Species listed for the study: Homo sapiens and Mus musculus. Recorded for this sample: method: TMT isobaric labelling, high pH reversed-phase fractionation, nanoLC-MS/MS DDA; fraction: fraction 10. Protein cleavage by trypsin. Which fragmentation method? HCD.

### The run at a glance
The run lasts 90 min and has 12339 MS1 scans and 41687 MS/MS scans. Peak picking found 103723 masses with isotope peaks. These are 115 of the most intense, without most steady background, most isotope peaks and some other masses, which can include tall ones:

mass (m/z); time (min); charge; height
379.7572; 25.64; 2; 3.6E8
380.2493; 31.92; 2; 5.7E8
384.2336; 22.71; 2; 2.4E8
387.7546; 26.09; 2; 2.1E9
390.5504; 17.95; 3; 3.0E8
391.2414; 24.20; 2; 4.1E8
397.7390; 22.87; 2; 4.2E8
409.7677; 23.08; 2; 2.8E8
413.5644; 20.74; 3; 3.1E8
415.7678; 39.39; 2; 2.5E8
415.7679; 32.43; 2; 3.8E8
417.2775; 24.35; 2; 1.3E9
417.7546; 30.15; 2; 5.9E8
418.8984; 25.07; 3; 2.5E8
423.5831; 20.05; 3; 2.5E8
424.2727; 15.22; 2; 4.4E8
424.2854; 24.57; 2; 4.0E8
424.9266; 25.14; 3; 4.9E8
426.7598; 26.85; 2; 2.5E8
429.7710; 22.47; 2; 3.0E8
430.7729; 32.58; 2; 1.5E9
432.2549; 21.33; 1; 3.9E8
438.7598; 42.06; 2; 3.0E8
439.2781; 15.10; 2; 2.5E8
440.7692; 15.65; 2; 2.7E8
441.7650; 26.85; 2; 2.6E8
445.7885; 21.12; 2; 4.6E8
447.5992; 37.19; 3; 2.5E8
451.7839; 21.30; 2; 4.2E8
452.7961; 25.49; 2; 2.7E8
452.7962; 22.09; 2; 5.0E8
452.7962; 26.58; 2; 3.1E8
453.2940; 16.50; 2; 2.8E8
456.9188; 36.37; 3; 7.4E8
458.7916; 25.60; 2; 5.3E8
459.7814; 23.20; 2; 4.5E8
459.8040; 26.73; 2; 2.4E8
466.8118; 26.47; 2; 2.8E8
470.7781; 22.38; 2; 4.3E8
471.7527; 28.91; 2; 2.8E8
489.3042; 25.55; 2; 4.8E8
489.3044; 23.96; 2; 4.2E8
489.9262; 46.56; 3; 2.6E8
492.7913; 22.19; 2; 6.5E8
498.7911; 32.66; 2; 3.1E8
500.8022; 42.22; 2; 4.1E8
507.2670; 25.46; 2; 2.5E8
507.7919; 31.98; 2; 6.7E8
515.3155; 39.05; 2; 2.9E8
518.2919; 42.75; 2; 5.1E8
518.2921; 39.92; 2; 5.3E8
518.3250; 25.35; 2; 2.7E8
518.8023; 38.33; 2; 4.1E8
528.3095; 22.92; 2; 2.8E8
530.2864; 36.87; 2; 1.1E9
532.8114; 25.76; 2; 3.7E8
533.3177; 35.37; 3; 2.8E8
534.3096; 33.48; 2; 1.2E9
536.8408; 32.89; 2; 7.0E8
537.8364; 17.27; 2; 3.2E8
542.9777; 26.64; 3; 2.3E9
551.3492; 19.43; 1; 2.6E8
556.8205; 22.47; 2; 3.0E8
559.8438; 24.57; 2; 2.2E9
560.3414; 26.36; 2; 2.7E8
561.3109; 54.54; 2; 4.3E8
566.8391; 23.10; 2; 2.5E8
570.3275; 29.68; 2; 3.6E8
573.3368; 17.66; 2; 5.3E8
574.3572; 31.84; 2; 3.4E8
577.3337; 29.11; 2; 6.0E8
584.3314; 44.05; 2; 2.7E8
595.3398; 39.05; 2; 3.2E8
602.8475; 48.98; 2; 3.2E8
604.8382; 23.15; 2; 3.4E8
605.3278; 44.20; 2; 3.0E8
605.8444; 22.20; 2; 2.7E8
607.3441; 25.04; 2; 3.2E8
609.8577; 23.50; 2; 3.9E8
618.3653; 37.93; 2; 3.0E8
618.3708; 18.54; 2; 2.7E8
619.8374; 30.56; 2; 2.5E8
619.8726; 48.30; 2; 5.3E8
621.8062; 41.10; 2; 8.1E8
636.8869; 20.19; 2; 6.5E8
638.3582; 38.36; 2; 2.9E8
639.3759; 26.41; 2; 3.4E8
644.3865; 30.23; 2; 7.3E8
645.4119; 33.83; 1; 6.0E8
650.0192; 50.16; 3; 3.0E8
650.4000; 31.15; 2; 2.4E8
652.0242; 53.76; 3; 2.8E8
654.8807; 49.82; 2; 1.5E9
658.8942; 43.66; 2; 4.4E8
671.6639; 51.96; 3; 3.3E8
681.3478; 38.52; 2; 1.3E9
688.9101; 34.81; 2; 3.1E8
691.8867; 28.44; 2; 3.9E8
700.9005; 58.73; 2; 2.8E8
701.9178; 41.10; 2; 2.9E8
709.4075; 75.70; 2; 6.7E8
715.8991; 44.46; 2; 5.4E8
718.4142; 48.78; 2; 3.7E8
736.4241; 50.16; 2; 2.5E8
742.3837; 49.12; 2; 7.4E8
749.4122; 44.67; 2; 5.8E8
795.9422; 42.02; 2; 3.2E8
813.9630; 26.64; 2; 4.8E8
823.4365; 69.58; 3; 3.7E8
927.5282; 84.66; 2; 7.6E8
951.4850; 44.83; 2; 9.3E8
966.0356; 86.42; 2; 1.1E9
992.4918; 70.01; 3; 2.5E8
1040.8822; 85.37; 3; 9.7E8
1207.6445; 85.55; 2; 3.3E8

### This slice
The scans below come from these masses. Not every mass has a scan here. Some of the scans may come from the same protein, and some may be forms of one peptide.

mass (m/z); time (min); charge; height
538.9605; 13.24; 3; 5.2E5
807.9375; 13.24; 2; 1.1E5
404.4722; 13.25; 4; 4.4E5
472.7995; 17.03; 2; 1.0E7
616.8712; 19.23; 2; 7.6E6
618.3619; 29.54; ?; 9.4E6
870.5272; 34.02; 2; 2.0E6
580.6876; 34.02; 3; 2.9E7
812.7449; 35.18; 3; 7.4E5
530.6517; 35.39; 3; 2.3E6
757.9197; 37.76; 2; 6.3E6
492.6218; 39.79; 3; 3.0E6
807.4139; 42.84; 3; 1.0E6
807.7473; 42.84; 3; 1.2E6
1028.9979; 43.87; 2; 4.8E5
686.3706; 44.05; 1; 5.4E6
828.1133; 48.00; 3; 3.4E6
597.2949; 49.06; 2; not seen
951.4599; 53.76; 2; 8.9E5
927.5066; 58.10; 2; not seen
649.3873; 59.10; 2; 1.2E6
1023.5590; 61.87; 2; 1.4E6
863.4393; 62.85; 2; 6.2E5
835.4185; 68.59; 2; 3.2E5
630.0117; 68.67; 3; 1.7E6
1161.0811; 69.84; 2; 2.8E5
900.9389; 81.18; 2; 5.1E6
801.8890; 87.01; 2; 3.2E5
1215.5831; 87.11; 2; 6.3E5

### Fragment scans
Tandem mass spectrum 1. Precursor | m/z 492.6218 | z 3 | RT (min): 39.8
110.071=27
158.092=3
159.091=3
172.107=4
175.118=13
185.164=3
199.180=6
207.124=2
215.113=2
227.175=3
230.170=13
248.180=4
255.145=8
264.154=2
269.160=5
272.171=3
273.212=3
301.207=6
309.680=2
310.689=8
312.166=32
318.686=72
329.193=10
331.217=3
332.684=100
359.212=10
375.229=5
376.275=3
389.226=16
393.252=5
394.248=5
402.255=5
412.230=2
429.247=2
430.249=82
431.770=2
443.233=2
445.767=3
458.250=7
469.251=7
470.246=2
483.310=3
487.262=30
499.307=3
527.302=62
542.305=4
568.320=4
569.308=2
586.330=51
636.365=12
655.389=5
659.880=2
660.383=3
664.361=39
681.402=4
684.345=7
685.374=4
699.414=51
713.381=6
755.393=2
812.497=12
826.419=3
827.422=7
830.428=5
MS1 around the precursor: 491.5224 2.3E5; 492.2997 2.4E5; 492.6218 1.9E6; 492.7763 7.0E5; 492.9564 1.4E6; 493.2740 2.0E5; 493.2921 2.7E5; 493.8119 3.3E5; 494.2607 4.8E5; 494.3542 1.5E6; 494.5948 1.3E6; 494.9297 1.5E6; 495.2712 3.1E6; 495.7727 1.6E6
Marked peaks: 175.118 (y1), 329.193 (y3), 487.262 (y5), 586.330 (y6), 699.414 (y7), 812.497 (y8), 359.212 (b1), 430.249 (b2), 527.302 (b3), 664.361 (b4), 332.684 (b4²⁺), 389.226 (b5²⁺), 445.767 (b6²⁺), 158.092 (y1-NH3), 215.113 (y2-NH3), 312.166 (y3-NH3), 412.230 (y4-H2O), 469.251 (y5-H2O), 568.320 (y6-H2O), 569.308 (y6-NH3), 681.402 (y7-H2O), 331.217 (a1), 402.255 (a2), 499.307 (a3), 636.365 (a4), 199.180 (II-CO internal), 227.175 (II internal), 110.071 (imm(H)), 230.170 (whole tag)
Best candidate: (tmt)-EAPHIIVGTPGR
Certainty: confident, 98%
Not ruled out: none
From: Eukaryotic initiation factor 4A-I (Eif4a1, P60843)

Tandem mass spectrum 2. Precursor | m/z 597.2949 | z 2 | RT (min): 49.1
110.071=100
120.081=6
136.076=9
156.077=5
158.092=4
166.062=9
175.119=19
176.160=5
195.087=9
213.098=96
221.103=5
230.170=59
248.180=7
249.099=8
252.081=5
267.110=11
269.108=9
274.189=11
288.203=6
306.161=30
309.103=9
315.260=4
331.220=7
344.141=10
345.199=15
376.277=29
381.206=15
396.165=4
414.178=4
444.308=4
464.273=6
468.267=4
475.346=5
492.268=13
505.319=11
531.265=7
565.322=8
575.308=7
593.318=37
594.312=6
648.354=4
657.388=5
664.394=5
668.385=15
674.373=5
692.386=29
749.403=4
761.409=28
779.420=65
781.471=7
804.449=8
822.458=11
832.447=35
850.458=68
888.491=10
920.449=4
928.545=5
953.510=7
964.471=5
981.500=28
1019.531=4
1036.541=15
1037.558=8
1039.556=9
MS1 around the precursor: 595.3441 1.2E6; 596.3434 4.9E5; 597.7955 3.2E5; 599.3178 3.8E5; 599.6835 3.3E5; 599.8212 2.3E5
Marked peaks: 213.098 (y2), 344.141 (y3), 345.199 (b1), 492.268 (b2), 593.318 (b3), 692.386 (b4), 779.420 (b5), 850.458 (b6), 981.500 (b7), 195.087 (y2-H2O), 575.308 (b3-H2O), 674.373 (b4-H2O), 761.409 (b5-H2O), 832.447 (b6-H2O), 464.273 (a2), 565.322 (a3), 664.394 (a4), 822.458 (a6), 269.108 (MH internal), 110.071 (imm(H)), 120.081 (imm(F)), 230.170 (whole tag)
Best candidate: (tmt)-DFTVSAMHG
Certainty: confident, 99%
Not ruled out: none
From: Eukaryotic initiation factor 4A-I (Eif4a1, P60843)

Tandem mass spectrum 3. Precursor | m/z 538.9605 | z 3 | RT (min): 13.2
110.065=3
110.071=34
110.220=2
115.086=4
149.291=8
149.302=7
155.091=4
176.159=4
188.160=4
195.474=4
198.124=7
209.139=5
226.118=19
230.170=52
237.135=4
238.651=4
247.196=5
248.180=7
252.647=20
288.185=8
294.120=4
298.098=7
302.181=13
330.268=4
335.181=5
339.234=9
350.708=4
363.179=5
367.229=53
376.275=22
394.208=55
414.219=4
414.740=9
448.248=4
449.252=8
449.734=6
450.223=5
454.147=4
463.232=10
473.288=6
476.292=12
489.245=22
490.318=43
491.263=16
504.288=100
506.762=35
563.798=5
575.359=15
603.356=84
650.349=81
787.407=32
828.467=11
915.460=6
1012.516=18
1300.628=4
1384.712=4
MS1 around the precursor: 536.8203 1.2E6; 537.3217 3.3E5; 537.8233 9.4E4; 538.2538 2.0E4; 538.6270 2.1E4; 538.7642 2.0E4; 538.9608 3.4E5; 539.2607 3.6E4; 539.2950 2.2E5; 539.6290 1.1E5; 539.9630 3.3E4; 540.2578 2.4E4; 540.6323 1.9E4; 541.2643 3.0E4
Marked peaks: 376.275 (y1), 490.318 (y2), 650.349 (y3), 787.407 (y4), 394.208 (y4²⁺), 915.460 (y5), 1012.516 (y6), 506.762 (y6²⁺), 367.229 (b1), 504.288 (b2), 252.647 (b2²⁺), 603.356 (b3), 302.181 (b3²⁺), 350.708 (b4²⁺), 828.467 (b5), 414.740 (b5²⁺), 473.288 (y2-NH3), 339.234 (a1), 476.292 (a2), 575.359 (a3), 198.124 (PQ-CO internal), 209.139 (HV-CO internal), 226.118 (PQ internal), 237.135 (HV internal), 298.098 (HC(cam) internal), 363.179 (PQH internal), 110.071 (imm(H)), 230.170 (whole tag)
Best candidate: (tmt)-HHVPQHC(cam)NK(tmt)
Certainty: confident, 99%
Not ruled out: none
From: Dual E2 ubiquitin-conjugating enzyme/E3 ubiquitin-protein ligase BIRC6 (Birc6, O88738)

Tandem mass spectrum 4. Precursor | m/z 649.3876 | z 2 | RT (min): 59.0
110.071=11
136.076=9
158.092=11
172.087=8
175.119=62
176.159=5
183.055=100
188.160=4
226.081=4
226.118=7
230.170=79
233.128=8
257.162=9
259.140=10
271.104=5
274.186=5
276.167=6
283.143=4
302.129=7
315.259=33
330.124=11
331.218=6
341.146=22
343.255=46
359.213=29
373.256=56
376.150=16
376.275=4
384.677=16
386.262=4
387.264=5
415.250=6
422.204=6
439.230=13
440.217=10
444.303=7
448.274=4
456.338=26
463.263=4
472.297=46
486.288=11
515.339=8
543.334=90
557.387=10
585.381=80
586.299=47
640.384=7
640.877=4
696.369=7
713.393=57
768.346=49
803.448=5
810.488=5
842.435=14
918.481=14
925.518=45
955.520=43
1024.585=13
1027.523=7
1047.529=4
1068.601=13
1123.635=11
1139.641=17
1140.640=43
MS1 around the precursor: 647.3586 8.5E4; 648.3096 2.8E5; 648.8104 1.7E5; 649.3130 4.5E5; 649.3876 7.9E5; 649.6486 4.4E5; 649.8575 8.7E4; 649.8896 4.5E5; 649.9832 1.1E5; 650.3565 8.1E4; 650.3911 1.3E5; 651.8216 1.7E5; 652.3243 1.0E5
Marked peaks: 175.119 (y1), 274.186 (y2), 373.256 (y3), 713.393 (y6), 842.435 (y7), 955.520 (y8), 343.255 (b1), 456.338 (b2), 585.381 (b3), 810.488 (b5), 925.518 (b6), 1024.585 (b7), 158.092 (y1-NH3), 257.162 (y2-NH3), 696.369 (y6-NH3), 315.259 (a1), 557.387 (a3), 640.384 (p-H2O²⁺), 640.877 (p-NH3²⁺), 226.118 (PQ internal), 341.146 (PQD internal), 440.217 (PQDV internal), 230.170 (whole tag)
Best candidate: (tmt)-ILEPQDVVR
Certainty: confident, 99%
Not ruled out: none
From: UbiA prenyltransferase domain-containing protein 1 (Ubiad1, Q9DC60)

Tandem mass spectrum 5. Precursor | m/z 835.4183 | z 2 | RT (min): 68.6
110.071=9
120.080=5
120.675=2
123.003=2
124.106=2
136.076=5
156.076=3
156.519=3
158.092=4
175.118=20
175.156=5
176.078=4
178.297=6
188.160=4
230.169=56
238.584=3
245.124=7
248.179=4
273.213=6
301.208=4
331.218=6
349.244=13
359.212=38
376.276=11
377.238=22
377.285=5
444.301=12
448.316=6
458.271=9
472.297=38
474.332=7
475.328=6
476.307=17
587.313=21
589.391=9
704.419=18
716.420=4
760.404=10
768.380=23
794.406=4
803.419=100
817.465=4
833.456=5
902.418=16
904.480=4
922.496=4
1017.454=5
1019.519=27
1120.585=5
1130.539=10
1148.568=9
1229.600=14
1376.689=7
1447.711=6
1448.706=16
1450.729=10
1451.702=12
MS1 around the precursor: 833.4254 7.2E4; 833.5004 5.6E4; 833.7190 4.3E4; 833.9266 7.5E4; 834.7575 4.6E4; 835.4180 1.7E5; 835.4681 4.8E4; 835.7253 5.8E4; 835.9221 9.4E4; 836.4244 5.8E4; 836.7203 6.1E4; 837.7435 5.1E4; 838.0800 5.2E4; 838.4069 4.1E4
Marked peaks: 175.118 (y1), 377.238 (b1), 476.307 (b2), 589.391 (b3), 704.419 (b4), 833.456 (b5), 904.480 (b6), 1019.519 (b7), 1148.568 (b8), 158.092 (y1-NH3), 245.124 (y2-NH3), 458.271 (y4-CH4SO), 587.313 (y5-CH4SO), 902.418 (y8-CH4SO), 1229.600 (y11-CH4SO), 1130.539 (b8-H2O), 349.244 (a1), 448.316 (a2), 803.419 (p-CH4SO²⁺), 120.080 (imm(F)), 230.169 (whole tag)
Best candidate: (tmt)-FVLDEADEM(ox)LSR
Certainty: confident, 99%
Not ruled out: none
From: Eukaryotic initiation factor 4A-I (Eif4a1, P60843) (or a close relative)

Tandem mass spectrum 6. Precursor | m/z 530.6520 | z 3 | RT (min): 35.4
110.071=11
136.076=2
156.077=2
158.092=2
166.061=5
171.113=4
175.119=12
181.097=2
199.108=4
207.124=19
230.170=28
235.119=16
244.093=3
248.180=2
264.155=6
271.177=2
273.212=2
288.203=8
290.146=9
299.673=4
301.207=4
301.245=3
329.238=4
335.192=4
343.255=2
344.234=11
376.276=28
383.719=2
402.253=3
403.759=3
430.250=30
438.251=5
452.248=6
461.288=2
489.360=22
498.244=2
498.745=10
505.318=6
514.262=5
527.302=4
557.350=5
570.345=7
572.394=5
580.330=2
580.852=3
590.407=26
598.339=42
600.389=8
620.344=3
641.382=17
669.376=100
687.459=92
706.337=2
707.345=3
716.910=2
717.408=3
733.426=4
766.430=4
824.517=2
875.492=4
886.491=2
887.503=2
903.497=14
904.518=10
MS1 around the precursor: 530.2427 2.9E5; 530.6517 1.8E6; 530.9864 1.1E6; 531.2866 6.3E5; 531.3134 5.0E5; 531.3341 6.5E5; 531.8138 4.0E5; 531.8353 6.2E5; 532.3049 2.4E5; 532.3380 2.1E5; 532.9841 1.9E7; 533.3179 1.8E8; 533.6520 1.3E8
Marked peaks: 376.276 (y1), 489.360 (y2), 590.407 (y3), 687.459 (y4), 344.234 (y4²⁺), 824.517 (y5), 461.288 (y6²⁺), 580.852 (y9²⁺), 301.207 (b1), 430.250 (b2), 527.302 (b3), 598.339 (b4), 669.376 (b5), 766.430 (b6), 452.248 (b7²⁺), 572.394 (y3-H2O), 403.759 (y5-H2O²⁺), 580.330 (b4-H2O), 273.212 (a1), 402.253 (a2), 570.345 (a4), 641.382 (a5), 171.113 (PT-CO internal), 181.097 (PT-H2O internal), 199.108 (PT internal), 207.124 (PH-CO internal), 235.119 (PH internal), 110.071 (imm(H)), 230.170 (whole tag)
Best candidate: (tmt)-AEPAAPHPTLK(tmt)
Certainty: confident, 99%
Not ruled out: none
From: Transcriptional repressor p66 alpha (Gatad2a, Q8CHY6)

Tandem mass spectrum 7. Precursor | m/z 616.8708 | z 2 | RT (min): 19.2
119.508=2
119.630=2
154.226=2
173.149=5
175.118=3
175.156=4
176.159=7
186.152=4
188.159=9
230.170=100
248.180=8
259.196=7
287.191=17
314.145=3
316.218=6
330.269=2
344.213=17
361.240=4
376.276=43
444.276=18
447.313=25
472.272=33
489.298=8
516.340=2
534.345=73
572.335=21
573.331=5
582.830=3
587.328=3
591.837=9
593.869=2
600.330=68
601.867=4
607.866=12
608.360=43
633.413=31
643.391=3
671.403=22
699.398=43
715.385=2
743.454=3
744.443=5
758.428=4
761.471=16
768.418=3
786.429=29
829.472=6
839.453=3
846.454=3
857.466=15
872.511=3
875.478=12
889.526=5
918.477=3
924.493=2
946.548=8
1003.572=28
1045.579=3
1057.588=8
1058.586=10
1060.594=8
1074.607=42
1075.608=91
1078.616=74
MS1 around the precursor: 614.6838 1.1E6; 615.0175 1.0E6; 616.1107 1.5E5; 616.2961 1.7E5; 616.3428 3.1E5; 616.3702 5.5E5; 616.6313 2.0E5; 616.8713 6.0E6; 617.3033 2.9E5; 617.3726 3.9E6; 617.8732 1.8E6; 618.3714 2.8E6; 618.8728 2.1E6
Marked peaks: 376.276 (y1), 447.313 (y2), 534.345 (y3), 633.413 (y4), 761.471 (y5), 889.526 (y6), 946.548 (y7), 287.191 (b1), 344.213 (b2), 472.272 (b3), 600.330 (b4), 699.398 (b5), 786.429 (b6), 857.466 (b7), 743.454 (y5-H2O), 744.443 (y5-NH3), 872.511 (y6-NH3), 768.418 (b6-H2O), 839.453 (b7-H2O), 259.196 (a1), 316.218 (a2), 444.276 (a3), 572.335 (a4), 671.403 (a5), 829.472 (a7), 607.866 (p-H2O²⁺), 608.360 (p-NH3²⁺), 314.145 (GQQ internal), 230.170 (whole tag)
Best candidate: (tmt)-GGQQVSAK(tmt)
Certainty: confident, 99%
Not ruled out: none
From: Transcriptional repressor p66 alpha (Gatad2a, Q8CHY6)

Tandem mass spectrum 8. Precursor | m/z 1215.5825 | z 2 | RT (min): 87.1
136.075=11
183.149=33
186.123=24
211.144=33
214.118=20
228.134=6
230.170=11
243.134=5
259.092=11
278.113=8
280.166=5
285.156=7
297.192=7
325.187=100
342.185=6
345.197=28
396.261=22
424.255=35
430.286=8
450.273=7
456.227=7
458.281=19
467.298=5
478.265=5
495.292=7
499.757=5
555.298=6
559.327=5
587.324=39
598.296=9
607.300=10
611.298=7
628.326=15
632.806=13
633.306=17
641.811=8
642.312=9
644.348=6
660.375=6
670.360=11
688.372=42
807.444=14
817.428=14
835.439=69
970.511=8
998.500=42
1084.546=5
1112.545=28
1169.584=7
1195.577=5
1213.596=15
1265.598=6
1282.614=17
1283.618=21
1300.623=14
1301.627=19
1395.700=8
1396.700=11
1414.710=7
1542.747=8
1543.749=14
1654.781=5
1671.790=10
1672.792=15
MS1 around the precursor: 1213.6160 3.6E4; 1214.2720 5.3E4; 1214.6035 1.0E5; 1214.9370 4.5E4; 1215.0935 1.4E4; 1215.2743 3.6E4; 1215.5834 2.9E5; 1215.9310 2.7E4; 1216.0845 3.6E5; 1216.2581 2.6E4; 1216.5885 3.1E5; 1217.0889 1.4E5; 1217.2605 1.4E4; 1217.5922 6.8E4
Marked peaks: 628.326 (y6), 345.197 (b1), 458.281 (b2), 587.324 (b3), 688.372 (b4), 835.439 (b5), 998.500 (b6), 1112.545 (b7), 1213.596 (b8), 1300.623 (b9), 1542.747 (b11), 1671.790 (b12), 611.298 (y6-NH3), 670.360 (b4-H2O), 817.428 (b5-H2O), 1195.577 (b8-H2O), 1282.614 (b9-H2O), 1395.700 (b10-H2O), 1654.781 (b12-NH3), 430.286 (a2), 559.327 (a3), 660.375 (a4), 807.444 (a5), 970.511 (a6), 1084.546 (a7), 183.149 (PL-CO internal), 186.123 (NV-CO internal), 211.144 (PL internal), 214.118 (NV internal), 228.134 (LN internal), 243.134 (IE internal), 259.092 (EE internal), 278.113 (YN internal), 285.156 (NVA internal), 325.187 (PLN internal), 342.185 (MPL internal), 424.255 (PLNV internal), 456.227 (MPLN internal), 495.292 (PLNVA internal), 136.075 (imm(Y)), 230.170 (whole tag), 1283.618 (b9-H2O M+1), 1301.627 (b9 M+1), 1396.700 (b10-H2O M+1), 1543.749 (b11 M+1), 1672.792 (b12 M+1)
Best candidate: (tmt)-DIETFYNTSIEEMPLNVAD
Certainty: confident, 99%
Not ruled out: none
From: Eukaryotic initiation factor 4A-I (Eif4a1, P60843)

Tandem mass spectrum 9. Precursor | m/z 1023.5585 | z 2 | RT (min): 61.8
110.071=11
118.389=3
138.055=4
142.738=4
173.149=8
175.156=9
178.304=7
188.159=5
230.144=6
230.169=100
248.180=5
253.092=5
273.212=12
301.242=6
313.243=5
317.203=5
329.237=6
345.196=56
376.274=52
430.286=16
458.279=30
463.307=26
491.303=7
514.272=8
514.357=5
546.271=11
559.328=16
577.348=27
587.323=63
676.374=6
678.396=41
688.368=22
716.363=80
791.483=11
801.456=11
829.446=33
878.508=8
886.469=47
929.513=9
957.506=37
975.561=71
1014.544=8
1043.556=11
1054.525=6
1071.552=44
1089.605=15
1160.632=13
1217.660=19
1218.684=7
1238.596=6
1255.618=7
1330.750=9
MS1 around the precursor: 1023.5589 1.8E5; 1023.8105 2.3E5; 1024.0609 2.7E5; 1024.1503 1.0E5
Marked peaks: 376.274 (y1), 463.307 (y2), 577.348 (y3), 678.396 (y4), 791.483 (y5), 878.508 (y6), 975.561 (y7), 1089.605 (y8), 1160.632 (y9), 1217.660 (y10), 1330.750 (y11), 345.196 (b1), 458.279 (b2), 587.323 (b3), 716.363 (b4), 829.446 (b5), 886.469 (b6), 957.506 (b7), 1071.552 (b8), 1255.618 (b10), 1054.525 (b8-NH3), 1238.596 (b10-NH3), 317.203 (a1), 430.286 (a2), 559.328 (a3), 688.368 (a4), 801.456 (a5), 929.513 (a7), 1043.556 (a8), 1014.544 (p-H2O²⁺), 230.169 (whole tag)
Best candidate: (tmt)-DLEELGANPSLTNSK(tmt)
Certainty: confident, 99%
Not ruled out: none
From: Dual E2 ubiquitin-conjugating enzyme/E3 ubiquitin-protein ligase BIRC6 (Birc6, O88738)

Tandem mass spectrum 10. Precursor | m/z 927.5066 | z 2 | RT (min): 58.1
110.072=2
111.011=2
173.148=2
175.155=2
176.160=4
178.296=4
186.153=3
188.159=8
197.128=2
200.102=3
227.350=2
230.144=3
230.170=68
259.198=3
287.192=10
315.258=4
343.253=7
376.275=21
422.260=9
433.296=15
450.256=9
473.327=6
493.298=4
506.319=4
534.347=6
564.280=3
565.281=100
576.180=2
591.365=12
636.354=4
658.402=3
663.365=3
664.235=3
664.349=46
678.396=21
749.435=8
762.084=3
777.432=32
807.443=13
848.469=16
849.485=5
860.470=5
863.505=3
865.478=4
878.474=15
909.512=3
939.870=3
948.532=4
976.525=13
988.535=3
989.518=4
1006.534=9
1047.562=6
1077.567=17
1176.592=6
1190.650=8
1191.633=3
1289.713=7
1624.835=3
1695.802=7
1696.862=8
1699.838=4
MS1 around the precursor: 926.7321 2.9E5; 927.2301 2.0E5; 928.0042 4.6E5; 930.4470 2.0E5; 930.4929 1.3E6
Marked peaks: 376.275 (y1), 433.296 (y2), 534.347 (y3), 591.365 (y4), 678.396 (y5), 807.443 (y6), 878.474 (y7), 1006.534 (y8), 1077.567 (y9), 1190.650 (y10), 1289.713 (y11), 287.192 (b1), 450.256 (b2), 565.281 (b3), 664.349 (b4), 777.432 (b5), 848.469 (b6), 976.525 (b7), 1047.562 (b8), 1176.592 (b9), 860.470 (y7-H2O), 988.535 (y8-H2O), 989.518 (y8-NH3), 636.354 (y11-H2O²⁺), 259.198 (a1), 422.260 (a2), 749.435 (a5), 948.532 (a7), 200.102 (AQ internal), 230.170 (whole tag)
Best candidate: (tmt)-GYDVIAQAQ(deam)SGTGK(tmt)
Certainty: confident, 99%
Not ruled out: none
From: Eukaryotic initiation factor 4A-I (Eif4a1, P60843) (or a close relative)

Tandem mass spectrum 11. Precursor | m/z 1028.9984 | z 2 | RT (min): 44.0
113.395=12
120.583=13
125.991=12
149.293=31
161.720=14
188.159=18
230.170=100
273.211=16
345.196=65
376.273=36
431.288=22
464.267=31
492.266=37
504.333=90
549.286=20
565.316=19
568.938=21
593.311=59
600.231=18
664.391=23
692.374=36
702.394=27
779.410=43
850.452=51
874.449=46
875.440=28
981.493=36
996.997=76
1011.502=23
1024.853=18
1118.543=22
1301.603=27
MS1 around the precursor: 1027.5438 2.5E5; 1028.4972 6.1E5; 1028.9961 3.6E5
Marked peaks: 376.273 (y1), 504.333 (y2), 345.196 (b1), 492.266 (b2), 593.311 (b3), 692.374 (b4), 779.410 (b5), 850.452 (b6), 981.493 (b7), 1118.543 (b8), 702.394 (y4-CH4SO), 874.449 (y6-CH4SO), 1011.502 (y7-CH4SO), 464.267 (a2), 565.316 (a3), 230.170 (whole tag)
Best candidate: (tmt)-DFTVSAMHGDM(ox)DQK(tmt) at M+1
Certainty: confident, 99%
Not ruled out: none
From: Eukaryotic initiation factor 4A-I (Eif4a1, P60843)

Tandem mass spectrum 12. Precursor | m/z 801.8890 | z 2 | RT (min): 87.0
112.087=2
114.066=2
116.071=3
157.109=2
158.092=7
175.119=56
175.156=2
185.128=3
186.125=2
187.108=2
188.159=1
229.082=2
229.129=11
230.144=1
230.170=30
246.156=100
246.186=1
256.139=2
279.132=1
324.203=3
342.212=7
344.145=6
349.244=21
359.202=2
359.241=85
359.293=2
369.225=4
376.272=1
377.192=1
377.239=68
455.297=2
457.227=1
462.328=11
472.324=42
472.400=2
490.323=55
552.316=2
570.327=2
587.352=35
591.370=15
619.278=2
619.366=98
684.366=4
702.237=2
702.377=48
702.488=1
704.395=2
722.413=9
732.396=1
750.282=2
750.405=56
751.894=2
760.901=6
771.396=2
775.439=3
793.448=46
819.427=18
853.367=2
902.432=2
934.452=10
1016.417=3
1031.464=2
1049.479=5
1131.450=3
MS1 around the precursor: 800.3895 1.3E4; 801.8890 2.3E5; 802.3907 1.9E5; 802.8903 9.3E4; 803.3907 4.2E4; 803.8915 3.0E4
Marked peaks: 175.119 (y1), 246.156 (y2), 359.241 (y3), 472.324 (y4), 587.352 (y5), 702.377 (y6), 853.367 (y7), 377.239 (b1), 490.323 (b2), 619.366 (b3), 750.405 (b4), 1016.417 (b6), 1131.450 (b7), 157.109 (y1-H2O), 158.092 (y1-NH3), 229.129 (y2-NH3), 342.212 (y3-NH3), 455.297 (y4-NH3), 570.327 (y5-NH3), 684.366 (y6-H2O), 732.396 (b4-H2O), 349.244 (a1), 462.328 (a2), 591.370 (a3), 722.413 (a4), 185.128 (LA internal), 344.145 (DDL internal), 457.227 (DDLL internal), 112.087 (imm(R-NH3)), 230.170 (whole tag)
Best candidate: (tmt)-FLEMC(triox)DDLLAR
Certainty: probable, 90%
Not ruled out: none
From: Heat shock 70 kDa protein 4 (Hspa4, Q61316)

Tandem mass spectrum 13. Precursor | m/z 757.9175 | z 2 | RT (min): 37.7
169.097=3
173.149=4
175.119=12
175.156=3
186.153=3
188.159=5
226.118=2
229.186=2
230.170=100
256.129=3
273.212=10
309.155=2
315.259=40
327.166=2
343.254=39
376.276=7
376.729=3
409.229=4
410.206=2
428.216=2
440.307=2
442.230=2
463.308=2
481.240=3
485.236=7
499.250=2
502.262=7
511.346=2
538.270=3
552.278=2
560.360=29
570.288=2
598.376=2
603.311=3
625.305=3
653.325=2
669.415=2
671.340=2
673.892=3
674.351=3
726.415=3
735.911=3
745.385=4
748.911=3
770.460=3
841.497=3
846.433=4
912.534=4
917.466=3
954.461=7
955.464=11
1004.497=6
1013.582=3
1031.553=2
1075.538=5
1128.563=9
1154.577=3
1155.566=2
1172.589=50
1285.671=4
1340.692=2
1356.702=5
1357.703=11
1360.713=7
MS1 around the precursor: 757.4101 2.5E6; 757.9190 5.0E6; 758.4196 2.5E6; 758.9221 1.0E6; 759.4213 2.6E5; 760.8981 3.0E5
Marked peaks: 175.119 (y1), 502.262 (y4), 603.311 (y5), 674.351 (y6), 745.385 (y7), 846.433 (y8), 917.466 (y9), 1004.497 (y10), 1075.538 (y11), 538.270 (y11²⁺), 1172.589 (y12), 343.254 (b1), 440.307 (b2), 511.346 (b3), 598.376 (b4), 669.415 (b5), 770.460 (b6), 841.497 (b7), 912.534 (b8), 1013.582 (b9), 485.236 (y4-NH3), 1154.577 (y12-H2O), 1155.566 (y12-NH3), 315.259 (a1), 748.911 (p-H2O²⁺), 169.097 (PA internal), 256.129 (PAS internal), 327.166 (PASA internal), 428.216 (PASAT internal), 499.250 (PASATA internal), 230.170 (whole tag)
Best candidate: (tmt)-LPASATAATPTER
Certainty: probable, 90%
Not ruled out: none
From: Zinc finger protein 771 (Znf771, Q8BJ90)

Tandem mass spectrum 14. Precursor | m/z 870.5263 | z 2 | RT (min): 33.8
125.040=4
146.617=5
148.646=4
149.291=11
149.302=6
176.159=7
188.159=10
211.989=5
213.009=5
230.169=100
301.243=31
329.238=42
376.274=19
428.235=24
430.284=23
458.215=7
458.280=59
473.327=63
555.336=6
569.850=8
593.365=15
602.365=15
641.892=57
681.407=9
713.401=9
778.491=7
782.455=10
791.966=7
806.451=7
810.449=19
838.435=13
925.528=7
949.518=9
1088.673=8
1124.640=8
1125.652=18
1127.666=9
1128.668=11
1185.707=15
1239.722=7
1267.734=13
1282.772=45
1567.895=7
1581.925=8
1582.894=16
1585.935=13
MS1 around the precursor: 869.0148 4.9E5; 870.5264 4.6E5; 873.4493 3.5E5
Marked peaks: 376.274 (y1), 473.327 (y2), 602.365 (y3), 1088.673 (y5), 1185.707 (y6), 593.365 (y6²⁺), 1282.772 (y7), 641.892 (y7²⁺), 329.238 (b1), 458.280 (b2), 555.336 (b3), 569.850 (b6²⁺), 1267.734 (b7), 713.401 (y4-H2O), 301.243 (a1), 430.284 (a2), 681.407 (EPPK(tmt) internal), 810.449 (PPK(tmt)EE internal), 230.169 (whole tag)
Best candidate: (tmt)-VEPPK(tmt)EEPK(tmt)
Certainty: confident, 99%
Not ruled out: none
From: Heat shock 70 kDa protein 4 (Hspa4, Q61316)

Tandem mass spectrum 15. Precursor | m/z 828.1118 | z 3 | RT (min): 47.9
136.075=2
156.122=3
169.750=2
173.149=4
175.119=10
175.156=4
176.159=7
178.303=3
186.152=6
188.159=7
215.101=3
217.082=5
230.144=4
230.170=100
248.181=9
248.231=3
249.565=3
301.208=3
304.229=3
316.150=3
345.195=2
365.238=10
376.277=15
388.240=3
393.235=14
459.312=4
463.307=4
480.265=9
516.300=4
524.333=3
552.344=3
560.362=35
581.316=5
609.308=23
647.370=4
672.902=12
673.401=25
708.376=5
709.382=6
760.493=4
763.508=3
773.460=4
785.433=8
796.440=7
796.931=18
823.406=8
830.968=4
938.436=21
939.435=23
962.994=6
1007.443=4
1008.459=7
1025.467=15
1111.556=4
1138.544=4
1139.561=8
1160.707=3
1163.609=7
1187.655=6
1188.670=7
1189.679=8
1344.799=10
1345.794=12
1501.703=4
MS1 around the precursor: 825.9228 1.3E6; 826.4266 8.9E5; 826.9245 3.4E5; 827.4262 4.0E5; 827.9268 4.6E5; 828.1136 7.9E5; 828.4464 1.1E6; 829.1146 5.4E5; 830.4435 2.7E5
Marked peaks: 376.277 (y1), 463.307 (y2), 560.362 (y3), 459.312 (y4²⁺), 552.344 (y6²⁺), 1160.707 (y7), 1344.799 (y9), 672.902 (y9²⁺), 393.235 (b1), 480.265 (b2), 609.308 (b3), 708.376 (b4), 823.406 (b5), 938.436 (b6), 1025.467 (b7), 1138.544 (b8), 1007.443 (b7-H2O), 365.238 (a1), 581.316 (a3), 316.150 (SEV internal), 785.433 (PSGGEK(tmt) internal), 136.075 (imm(Y)), 230.170 (whole tag), 939.435 (b6 M+1), 1345.794 (y9 M+1)
Best candidate: (tmt)-YSEVDDSLPSGGEK(tmt)PSK(tmt)
Certainty: confident, 99%
Not ruled out: none
From: CTD small phosphatase-like protein 2 (Ctdspl2, Q8BG15)

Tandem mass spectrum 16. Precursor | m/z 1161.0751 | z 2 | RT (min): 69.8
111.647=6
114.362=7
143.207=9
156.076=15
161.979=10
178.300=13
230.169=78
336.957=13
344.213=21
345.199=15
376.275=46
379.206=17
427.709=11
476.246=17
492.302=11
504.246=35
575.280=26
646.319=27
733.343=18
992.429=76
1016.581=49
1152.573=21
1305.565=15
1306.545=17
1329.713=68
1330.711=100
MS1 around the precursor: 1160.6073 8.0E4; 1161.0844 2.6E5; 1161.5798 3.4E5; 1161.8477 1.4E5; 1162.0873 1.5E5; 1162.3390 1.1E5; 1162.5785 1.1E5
Marked peaks: 379.206 (y3), 492.302 (y4), 1016.581 (y9), 1329.713 (y12), 344.213 (b1), 504.246 (b2), 575.280 (b3), 646.319 (b4), 733.343 (b5), 992.429 (b8), 1305.565 (b11), 476.246 (a2), 1152.573 (p-NH3²⁺), 230.169 (whole tag), 1330.711 (y12 M+1)
Best candidate: (tmt)-NC(cam)AASGSDPTDLNSPLLFGR
Certainty: probable, 90%
Not ruled out: none
From: Dual E2 ubiquitin-conjugating enzyme/E3 ubiquitin-protein ligase BIRC6 (Birc6, O88738)

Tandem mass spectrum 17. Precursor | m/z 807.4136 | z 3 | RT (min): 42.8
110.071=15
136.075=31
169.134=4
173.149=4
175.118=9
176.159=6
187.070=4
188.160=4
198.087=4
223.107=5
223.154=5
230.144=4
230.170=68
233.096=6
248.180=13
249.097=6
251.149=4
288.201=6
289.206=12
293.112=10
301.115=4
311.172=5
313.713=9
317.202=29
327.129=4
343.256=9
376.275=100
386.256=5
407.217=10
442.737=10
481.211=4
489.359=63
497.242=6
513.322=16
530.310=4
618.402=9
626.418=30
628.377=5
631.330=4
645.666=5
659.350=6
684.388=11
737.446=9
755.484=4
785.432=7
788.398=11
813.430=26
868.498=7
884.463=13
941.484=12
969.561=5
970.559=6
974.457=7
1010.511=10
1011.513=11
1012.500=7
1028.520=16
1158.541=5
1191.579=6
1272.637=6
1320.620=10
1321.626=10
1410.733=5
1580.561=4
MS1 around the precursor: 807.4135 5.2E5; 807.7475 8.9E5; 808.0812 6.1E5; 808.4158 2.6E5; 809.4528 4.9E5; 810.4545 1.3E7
Marked peaks: 376.275 (y1), 489.359 (y2), 626.418 (y3), 313.713 (y3²⁺), 969.561 (y6), 317.202 (b1), 513.322 (b3), 684.388 (b5), 813.430 (b6), 884.463 (b7), 941.484 (b8), 1028.520 (b9), 1191.579 (b10), 1320.620 (b11), 737.446 (y4-NH3), 1010.511 (b9-H2O), 289.206 (a1), 386.256 (a2), 785.432 (a6), 187.070 (GE internal), 223.154 (HI-CO internal), 233.096 (MT internal), 251.149 (HI internal), 293.112 (YE internal), 301.115 (NGE internal), 311.172 (PVN internal), 481.211 (TNQH internal), 110.071 (imm(H)), 136.075 (imm(Y)), 230.170 (whole tag), 1011.513 (b9-H2O M+1), 1321.626 (b11 M+1)
Best candidate: (tmt)-SPVNGEAGSYEMTNQHIK(tmt)
Certainty: confident, 99%
Not ruled out: none
From: CTD small phosphatase-like protein 2 (Ctdspl2, Q8BG15)

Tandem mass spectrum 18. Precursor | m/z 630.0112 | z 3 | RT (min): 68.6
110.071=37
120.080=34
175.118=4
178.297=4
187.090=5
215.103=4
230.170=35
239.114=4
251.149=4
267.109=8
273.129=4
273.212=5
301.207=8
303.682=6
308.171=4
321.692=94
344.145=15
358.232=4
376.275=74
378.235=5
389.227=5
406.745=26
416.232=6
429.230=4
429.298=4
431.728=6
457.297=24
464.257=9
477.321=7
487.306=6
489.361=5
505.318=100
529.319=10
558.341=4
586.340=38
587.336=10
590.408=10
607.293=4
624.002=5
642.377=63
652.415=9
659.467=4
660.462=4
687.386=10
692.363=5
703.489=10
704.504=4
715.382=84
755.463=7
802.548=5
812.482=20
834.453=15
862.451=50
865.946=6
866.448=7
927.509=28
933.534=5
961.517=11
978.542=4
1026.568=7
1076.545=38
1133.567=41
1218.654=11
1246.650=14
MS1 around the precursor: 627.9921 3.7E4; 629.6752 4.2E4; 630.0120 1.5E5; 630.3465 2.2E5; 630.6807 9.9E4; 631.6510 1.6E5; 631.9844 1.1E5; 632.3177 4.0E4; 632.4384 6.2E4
Marked peaks: 376.275 (y1), 505.318 (y2), 642.377 (y3), 321.692 (y3²⁺), 755.463 (y4), 378.235 (y4²⁺), 812.482 (y5), 406.745 (y5²⁺), 927.509 (y6), 464.257 (y6²⁺), 1026.568 (y7), 301.207 (b1), 358.232 (b2), 457.297 (b3), 586.340 (b4), 715.382 (b5), 862.451 (b6), 961.517 (b7), 1076.545 (b8), 1133.567 (b9), 1246.650 (b10), 692.363 (b11²⁺), 487.306 (y2-H2O), 273.212 (a1), 429.298 (a3), 558.341 (a4), 687.386 (a5), 834.453 (a6), 1218.654 (a10), 624.002 (p-H2O³⁺), 215.103 (VD internal), 239.114 (HE-CO internal), 251.149 (LH internal), 267.109 (HE internal), 308.171 (GLH internal), 110.071 (imm(H)), 120.080 (imm(F)), 230.170 (whole tag)
Best candidate: (tmt)-AGVEEFVDGLHEK(tmt)
Certainty: confident, 99%
Not ruled out: none
From: Protein TASOR (Tasor, Q69ZR9)

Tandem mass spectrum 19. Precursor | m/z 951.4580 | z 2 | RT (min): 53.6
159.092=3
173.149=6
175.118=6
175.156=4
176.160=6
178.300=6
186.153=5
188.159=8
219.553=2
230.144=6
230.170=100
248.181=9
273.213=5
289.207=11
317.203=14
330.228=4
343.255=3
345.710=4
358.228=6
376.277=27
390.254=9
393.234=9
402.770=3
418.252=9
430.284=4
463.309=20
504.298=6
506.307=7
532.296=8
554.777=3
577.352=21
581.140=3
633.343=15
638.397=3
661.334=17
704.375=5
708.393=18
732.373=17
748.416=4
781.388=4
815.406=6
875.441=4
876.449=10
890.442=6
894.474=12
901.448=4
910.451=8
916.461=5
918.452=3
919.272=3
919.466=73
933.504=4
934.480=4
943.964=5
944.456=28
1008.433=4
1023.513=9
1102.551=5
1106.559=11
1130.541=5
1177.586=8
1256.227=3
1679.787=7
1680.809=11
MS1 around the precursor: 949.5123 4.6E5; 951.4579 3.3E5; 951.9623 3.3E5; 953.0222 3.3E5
Marked peaks: 376.277 (y1), 463.309 (y2), 577.352 (y3), 708.393 (y4), 894.474 (y5), 1023.513 (y6), 317.203 (b1), 418.252 (b2), 532.296 (b3), 661.334 (b4), 732.373 (b5), 1106.559 (y7-CH4SO), 1177.586 (y8-CH4SO), 815.406 (b6-CH4SO), 944.456 (b7-CH4SO), 1130.541 (b8-CH4SO), 289.207 (a1), 390.254 (a2), 504.298 (a3), 633.343 (a4), 704.375 (a5), 919.466 (p-CH4SO²⁺), 159.092 (imm(W)), 230.170 (whole tag)
Best candidate: (tmt)-STNEAM(ox)EWMNSK(tmt)
Certainty: confident, 99%
Not ruled out: none
From: Heat shock 70 kDa protein 4 (Hspa4, Q61316)

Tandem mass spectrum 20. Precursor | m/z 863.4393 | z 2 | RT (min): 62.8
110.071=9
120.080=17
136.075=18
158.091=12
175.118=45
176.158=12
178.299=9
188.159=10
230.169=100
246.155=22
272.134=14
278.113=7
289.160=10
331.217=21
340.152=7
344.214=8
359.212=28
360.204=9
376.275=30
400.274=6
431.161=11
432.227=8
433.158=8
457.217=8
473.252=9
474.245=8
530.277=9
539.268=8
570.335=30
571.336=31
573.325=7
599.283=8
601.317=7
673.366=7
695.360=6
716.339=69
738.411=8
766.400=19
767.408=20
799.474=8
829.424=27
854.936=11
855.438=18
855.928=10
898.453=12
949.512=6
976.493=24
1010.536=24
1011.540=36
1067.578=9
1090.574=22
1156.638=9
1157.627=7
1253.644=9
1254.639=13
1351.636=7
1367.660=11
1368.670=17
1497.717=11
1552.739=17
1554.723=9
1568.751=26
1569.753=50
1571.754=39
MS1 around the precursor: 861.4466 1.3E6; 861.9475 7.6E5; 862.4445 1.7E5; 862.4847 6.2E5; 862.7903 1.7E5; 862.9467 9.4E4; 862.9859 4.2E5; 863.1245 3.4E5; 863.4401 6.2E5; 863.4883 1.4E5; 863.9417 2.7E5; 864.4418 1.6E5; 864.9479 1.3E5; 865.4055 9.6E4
Marked peaks: 175.118 (y1), 289.160 (y2), 360.204 (y3), 474.245 (y4), 1010.536 (y8), 1253.644 (y11), 1367.660 (y12), 359.212 (b1), 473.252 (b2), 530.277 (b3), 601.317 (b4), 716.339 (b5), 829.424 (b6), 976.493 (b7), 158.091 (y1-NH3), 272.134 (y2-NH3), 457.217 (y4-NH3), 331.217 (a1), 854.936 (p-NH3²⁺), 120.080 (imm(F)), 136.075 (imm(Y)), 230.169 (whole tag), 855.438 (p-NH3²⁺ M+1), 1254.639 (y11 M+1), 1368.670 (y12 M+1)
Best candidate: (tmt)-ENGADIFLYNANR
Certainty: confident, 99%
Not ruled out: none
From: Dual E2 ubiquitin-conjugating enzyme/E3 ubiquitin-protein ligase BIRC6 (Birc6, O88738)

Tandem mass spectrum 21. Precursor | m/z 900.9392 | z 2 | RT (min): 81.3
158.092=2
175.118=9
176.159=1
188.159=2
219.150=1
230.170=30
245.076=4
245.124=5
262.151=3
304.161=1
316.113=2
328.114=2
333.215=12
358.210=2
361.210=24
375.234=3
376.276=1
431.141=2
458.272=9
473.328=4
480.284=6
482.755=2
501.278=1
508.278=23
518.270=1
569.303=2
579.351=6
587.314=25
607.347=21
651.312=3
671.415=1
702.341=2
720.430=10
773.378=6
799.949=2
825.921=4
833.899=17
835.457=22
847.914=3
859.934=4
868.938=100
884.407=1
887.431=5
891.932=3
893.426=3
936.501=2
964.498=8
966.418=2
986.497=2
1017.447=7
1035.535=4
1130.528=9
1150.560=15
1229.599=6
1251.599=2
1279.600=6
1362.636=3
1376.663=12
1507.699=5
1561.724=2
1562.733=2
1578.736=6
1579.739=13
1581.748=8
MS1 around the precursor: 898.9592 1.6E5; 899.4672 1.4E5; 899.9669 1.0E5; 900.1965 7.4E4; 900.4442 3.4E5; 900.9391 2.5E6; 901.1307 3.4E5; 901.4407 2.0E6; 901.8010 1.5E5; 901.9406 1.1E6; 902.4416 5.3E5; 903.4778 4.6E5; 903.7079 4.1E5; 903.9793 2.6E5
Compared with scan 5, this peptide measures about 131.04 Da heavier. The peaks in common include that scan's y1. Shifted by that mass: scan 5's b1 to 508.278 (b2 here), b2 to 607.347 (b3 here), b3 to 720.430 (b4 here), b4 to 835.457 (b5 here), b5 to 964.498 (b6 here).
Marked peaks: 175.118 (y1), 262.151 (y2), 375.234 (y3), 651.312 (y5), 966.418 (y8), 361.210 (b1), 508.278 (b2), 607.347 (b3), 720.430 (b4), 835.457 (b5), 964.498 (b6), 1035.535 (b7), 1150.560 (b8), 1279.600 (b9), 158.092 (y1-NH3), 245.124 (y2-NH3), 358.210 (y3-NH3), 458.272 (y4-CH4SO), 587.314 (y5-CH4SO), 702.341 (y6-CH4SO), 773.378 (y7-CH4SO), 1017.447 (y9-CH4SO), 1130.528 (y10-CH4SO), 1229.599 (y11-CH4SO), 1376.663 (y12-CH4SO), 1362.636 (b10-CH4SO), 333.215 (a1), 480.284 (a2), 579.351 (a3), 936.501 (a6), 868.938 (p-CH4SO²⁺), 891.932 (p-H2O²⁺), 316.113 (DEA internal), 431.141 (DEAD internal), 230.170 (whole tag)
Best candidate: (tmt)-MFVLDEADEM(ox)LSR
Certainty: confident, 99%
Not ruled out: none
From: Eukaryotic initiation factor 4A-I (Eif4a1, P60843) (or a close relative)

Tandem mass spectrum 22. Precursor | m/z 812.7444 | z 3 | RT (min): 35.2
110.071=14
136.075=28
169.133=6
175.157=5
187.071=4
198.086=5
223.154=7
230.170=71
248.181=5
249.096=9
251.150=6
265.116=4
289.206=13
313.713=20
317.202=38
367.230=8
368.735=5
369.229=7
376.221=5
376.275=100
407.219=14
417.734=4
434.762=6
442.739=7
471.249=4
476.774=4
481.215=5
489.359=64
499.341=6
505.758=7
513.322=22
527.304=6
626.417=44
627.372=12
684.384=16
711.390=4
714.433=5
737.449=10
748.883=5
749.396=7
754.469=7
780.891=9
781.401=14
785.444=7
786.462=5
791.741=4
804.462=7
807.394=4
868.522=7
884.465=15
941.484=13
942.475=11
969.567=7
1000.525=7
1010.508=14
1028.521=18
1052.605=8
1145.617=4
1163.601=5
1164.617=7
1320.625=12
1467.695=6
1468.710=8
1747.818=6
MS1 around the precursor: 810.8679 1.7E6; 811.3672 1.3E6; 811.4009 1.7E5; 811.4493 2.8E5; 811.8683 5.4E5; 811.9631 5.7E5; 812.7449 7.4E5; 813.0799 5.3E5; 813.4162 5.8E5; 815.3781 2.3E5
Against scan 17, this peptide measures about 15.99 Da heavier. Shared peaks include that scan's b8, b9, b11, y1, y2, y3, y3²⁺ and y6.
Marked peaks: 376.275 (y1), 489.359 (y2), 626.417 (y3), 313.713 (y3²⁺), 754.469 (y4), 868.522 (y5), 434.762 (y5²⁺), 969.567 (y6), 317.202 (b1), 513.322 (b3), 627.372 (b4), 684.384 (b5), 884.465 (b7), 941.484 (b8), 1028.521 (b9), 1320.625 (b11), 737.449 (y4-NH3), 369.229 (y4-NH3²⁺), 476.774 (y6-NH3²⁺), 1052.605 (y7-CH4SO), 1010.508 (b9-H2O), 289.206 (a1), 1000.525 (a9), 187.071 (GE internal), 223.154 (HI-CO internal), 251.150 (HI internal), 481.215 (TNQH internal), 110.071 (imm(H)), 136.075 (imm(Y)), 230.170 (whole tag)
Best candidate: (tmt)-SPVNGEAGSYEM(ox)TNQHIK(tmt)
Certainty: confident, 99%
Not ruled out: none
From: CTD small phosphatase-like protein 2 (Ctdspl2, Q8BG15)

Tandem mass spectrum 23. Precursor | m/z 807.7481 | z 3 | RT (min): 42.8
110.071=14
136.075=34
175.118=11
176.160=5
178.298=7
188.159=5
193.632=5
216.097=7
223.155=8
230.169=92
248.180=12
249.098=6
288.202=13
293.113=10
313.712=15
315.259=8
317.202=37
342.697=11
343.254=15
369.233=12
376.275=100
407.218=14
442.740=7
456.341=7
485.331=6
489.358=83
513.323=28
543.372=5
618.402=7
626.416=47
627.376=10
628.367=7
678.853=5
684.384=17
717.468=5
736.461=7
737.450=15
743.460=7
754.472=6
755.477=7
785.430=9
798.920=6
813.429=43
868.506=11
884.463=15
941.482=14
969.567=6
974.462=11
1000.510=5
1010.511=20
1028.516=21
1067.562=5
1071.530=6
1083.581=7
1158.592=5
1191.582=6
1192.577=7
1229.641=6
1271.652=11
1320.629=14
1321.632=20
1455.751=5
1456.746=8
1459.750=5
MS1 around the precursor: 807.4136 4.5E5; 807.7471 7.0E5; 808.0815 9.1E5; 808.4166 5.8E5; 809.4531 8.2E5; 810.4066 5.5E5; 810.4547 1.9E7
Marked peaks: 376.275 (y1), 489.358 (y2), 626.416 (y3), 313.712 (y3²⁺), 754.472 (y4), 969.567 (y6), 1229.641 (y8), 317.202 (b1), 513.323 (b3), 684.384 (b5), 813.429 (b6), 884.463 (b7), 941.482 (b8), 1028.516 (b9), 1191.582 (b10), 1320.629 (b11), 736.461 (y4-H2O), 737.450 (y4-NH3), 369.233 (y4-NH3²⁺), 1083.581 (y7-NH3), 1010.511 (b9-H2O), 485.331 (a3), 785.430 (a6), 216.097 (TN internal), 293.113 (YE internal), 110.071 (imm(H)), 136.075 (imm(Y)), 230.169 (whole tag), 755.477 (y4 M+1), 1192.577 (b10 M+1), 1321.632 (b11 M+1)
Best candidate: (tmt)-SPVNGEAGSYEMTNQHIK(tmt) at M+1
Certainty: confident, 99%
Not ruled out: none
From: CTD small phosphatase-like protein 2 (Ctdspl2, Q8BG15)

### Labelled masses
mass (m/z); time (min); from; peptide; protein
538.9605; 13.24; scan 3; (tmt)-HHVPQHC(cam)NK(tmt); Birc6
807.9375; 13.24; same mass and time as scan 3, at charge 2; (tmt)-HHVPQHC(cam)NK(tmt); Birc6
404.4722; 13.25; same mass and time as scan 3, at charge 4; (tmt)-HHVPQHC(cam)NK(tmt); Birc6
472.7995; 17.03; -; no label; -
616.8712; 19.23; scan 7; (tmt)-GGQQVSAK(tmt); Gatad2a
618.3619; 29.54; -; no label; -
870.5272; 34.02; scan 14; (tmt)-VEPPK(tmt)EEPK(tmt); Hspa4
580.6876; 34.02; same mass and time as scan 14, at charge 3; (tmt)-VEPPK(tmt)EEPK(tmt); Hspa4
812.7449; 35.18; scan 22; (tmt)-SPVNGEAGSYEM(ox)TNQHIK(tmt); Ctdspl2
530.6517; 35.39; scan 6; (tmt)-AEPAAPHPTLK(tmt); Gatad2a
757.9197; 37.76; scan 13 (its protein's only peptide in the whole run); (tmt)-LPASATAATPTER; Znf771 (rests on one peptide)
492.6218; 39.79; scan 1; (tmt)-EAPHIIVGTPGR; Eif4a1
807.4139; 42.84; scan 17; (tmt)-SPVNGEAGSYEMTNQHIK(tmt); Ctdspl2
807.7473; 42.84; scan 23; (tmt)-SPVNGEAGSYEMTNQHIK(tmt) at M+1; Ctdspl2
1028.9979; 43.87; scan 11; (tmt)-DFTVSAMHGDM(ox)DQK(tmt) at M+1; Eif4a1
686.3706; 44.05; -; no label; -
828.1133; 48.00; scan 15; (tmt)-YSEVDDSLPSGGEK(tmt)PSK(tmt); Ctdspl2
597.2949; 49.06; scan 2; (tmt)-DFTVSAMHG; Eif4a1
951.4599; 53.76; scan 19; (tmt)-STNEAM(ox)EWMNSK(tmt); Hspa4
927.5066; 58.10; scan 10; (tmt)-GYDVIAQAQ(deam)SGTGK(tmt); Eif4a1 (or a close relative)
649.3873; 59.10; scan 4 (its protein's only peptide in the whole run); (tmt)-ILEPQDVVR; Ubiad1 (rests on one peptide)
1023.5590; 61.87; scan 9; (tmt)-DLEELGANPSLTNSK(tmt); Birc6
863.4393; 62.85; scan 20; (tmt)-ENGADIFLYNANR; Birc6
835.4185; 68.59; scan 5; (tmt)-FVLDEADEM(ox)LSR; Eif4a1 (or a close relative)
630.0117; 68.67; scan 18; (tmt)-AGVEEFVDGLHEK(tmt); Tasor
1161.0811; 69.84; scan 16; (tmt)-NC(cam)AASGSDPTDLNSPLLFGR; Birc6
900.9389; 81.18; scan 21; (tmt)-MFVLDEADEM(ox)LSR; Eif4a1 (or a close relative)
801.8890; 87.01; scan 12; (tmt)-FLEMC(triox)DDLLAR; Hspa4
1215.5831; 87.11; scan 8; (tmt)-DIETFYNTSIEEMPLNVAD; Eif4a1

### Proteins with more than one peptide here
- Scans 1, 2, 5, 8, 10, 11 and 21: 7 peptides of Eukaryotic initiation factor 4A-I (Eif4a1, P60843). These scans cover residues 69-82, 150-161, 178-190, 296-309 and 386-404 of its 406 residues. 3 of the peptides could also come from a close relative.
- Scans 3, 9, 16 and 20: 4 peptides of Dual E2 ubiquitin-conjugating enzyme/E3 ubiquitin-protein ligase BIRC6 (Birc6, O88738). These scans cover residues 537-551, 2701-2713, 3426-3445 and 3690-3698 of its 4882 residues.
- Scans 6 and 7: 2 peptides of Transcriptional repressor p66 alpha (Gatad2a, Q8CHY6). These scans cover residues 222-229 and 486-496 of its 629 residues.
- Scans 12, 14 and 19: 3 peptides of Heat shock 70 kDa protein 4 (Hspa4, Q61316). These scans cover residues 306-316, 738-749 and 791-799 of its 841 residues.
- Scans 15, 17, 22 and 23: 2 peptides of CTD small phosphatase-like protein 2 (Ctdspl2, Q8BG15). These scans cover residues 27-43 and 104-121 of its 465 residues.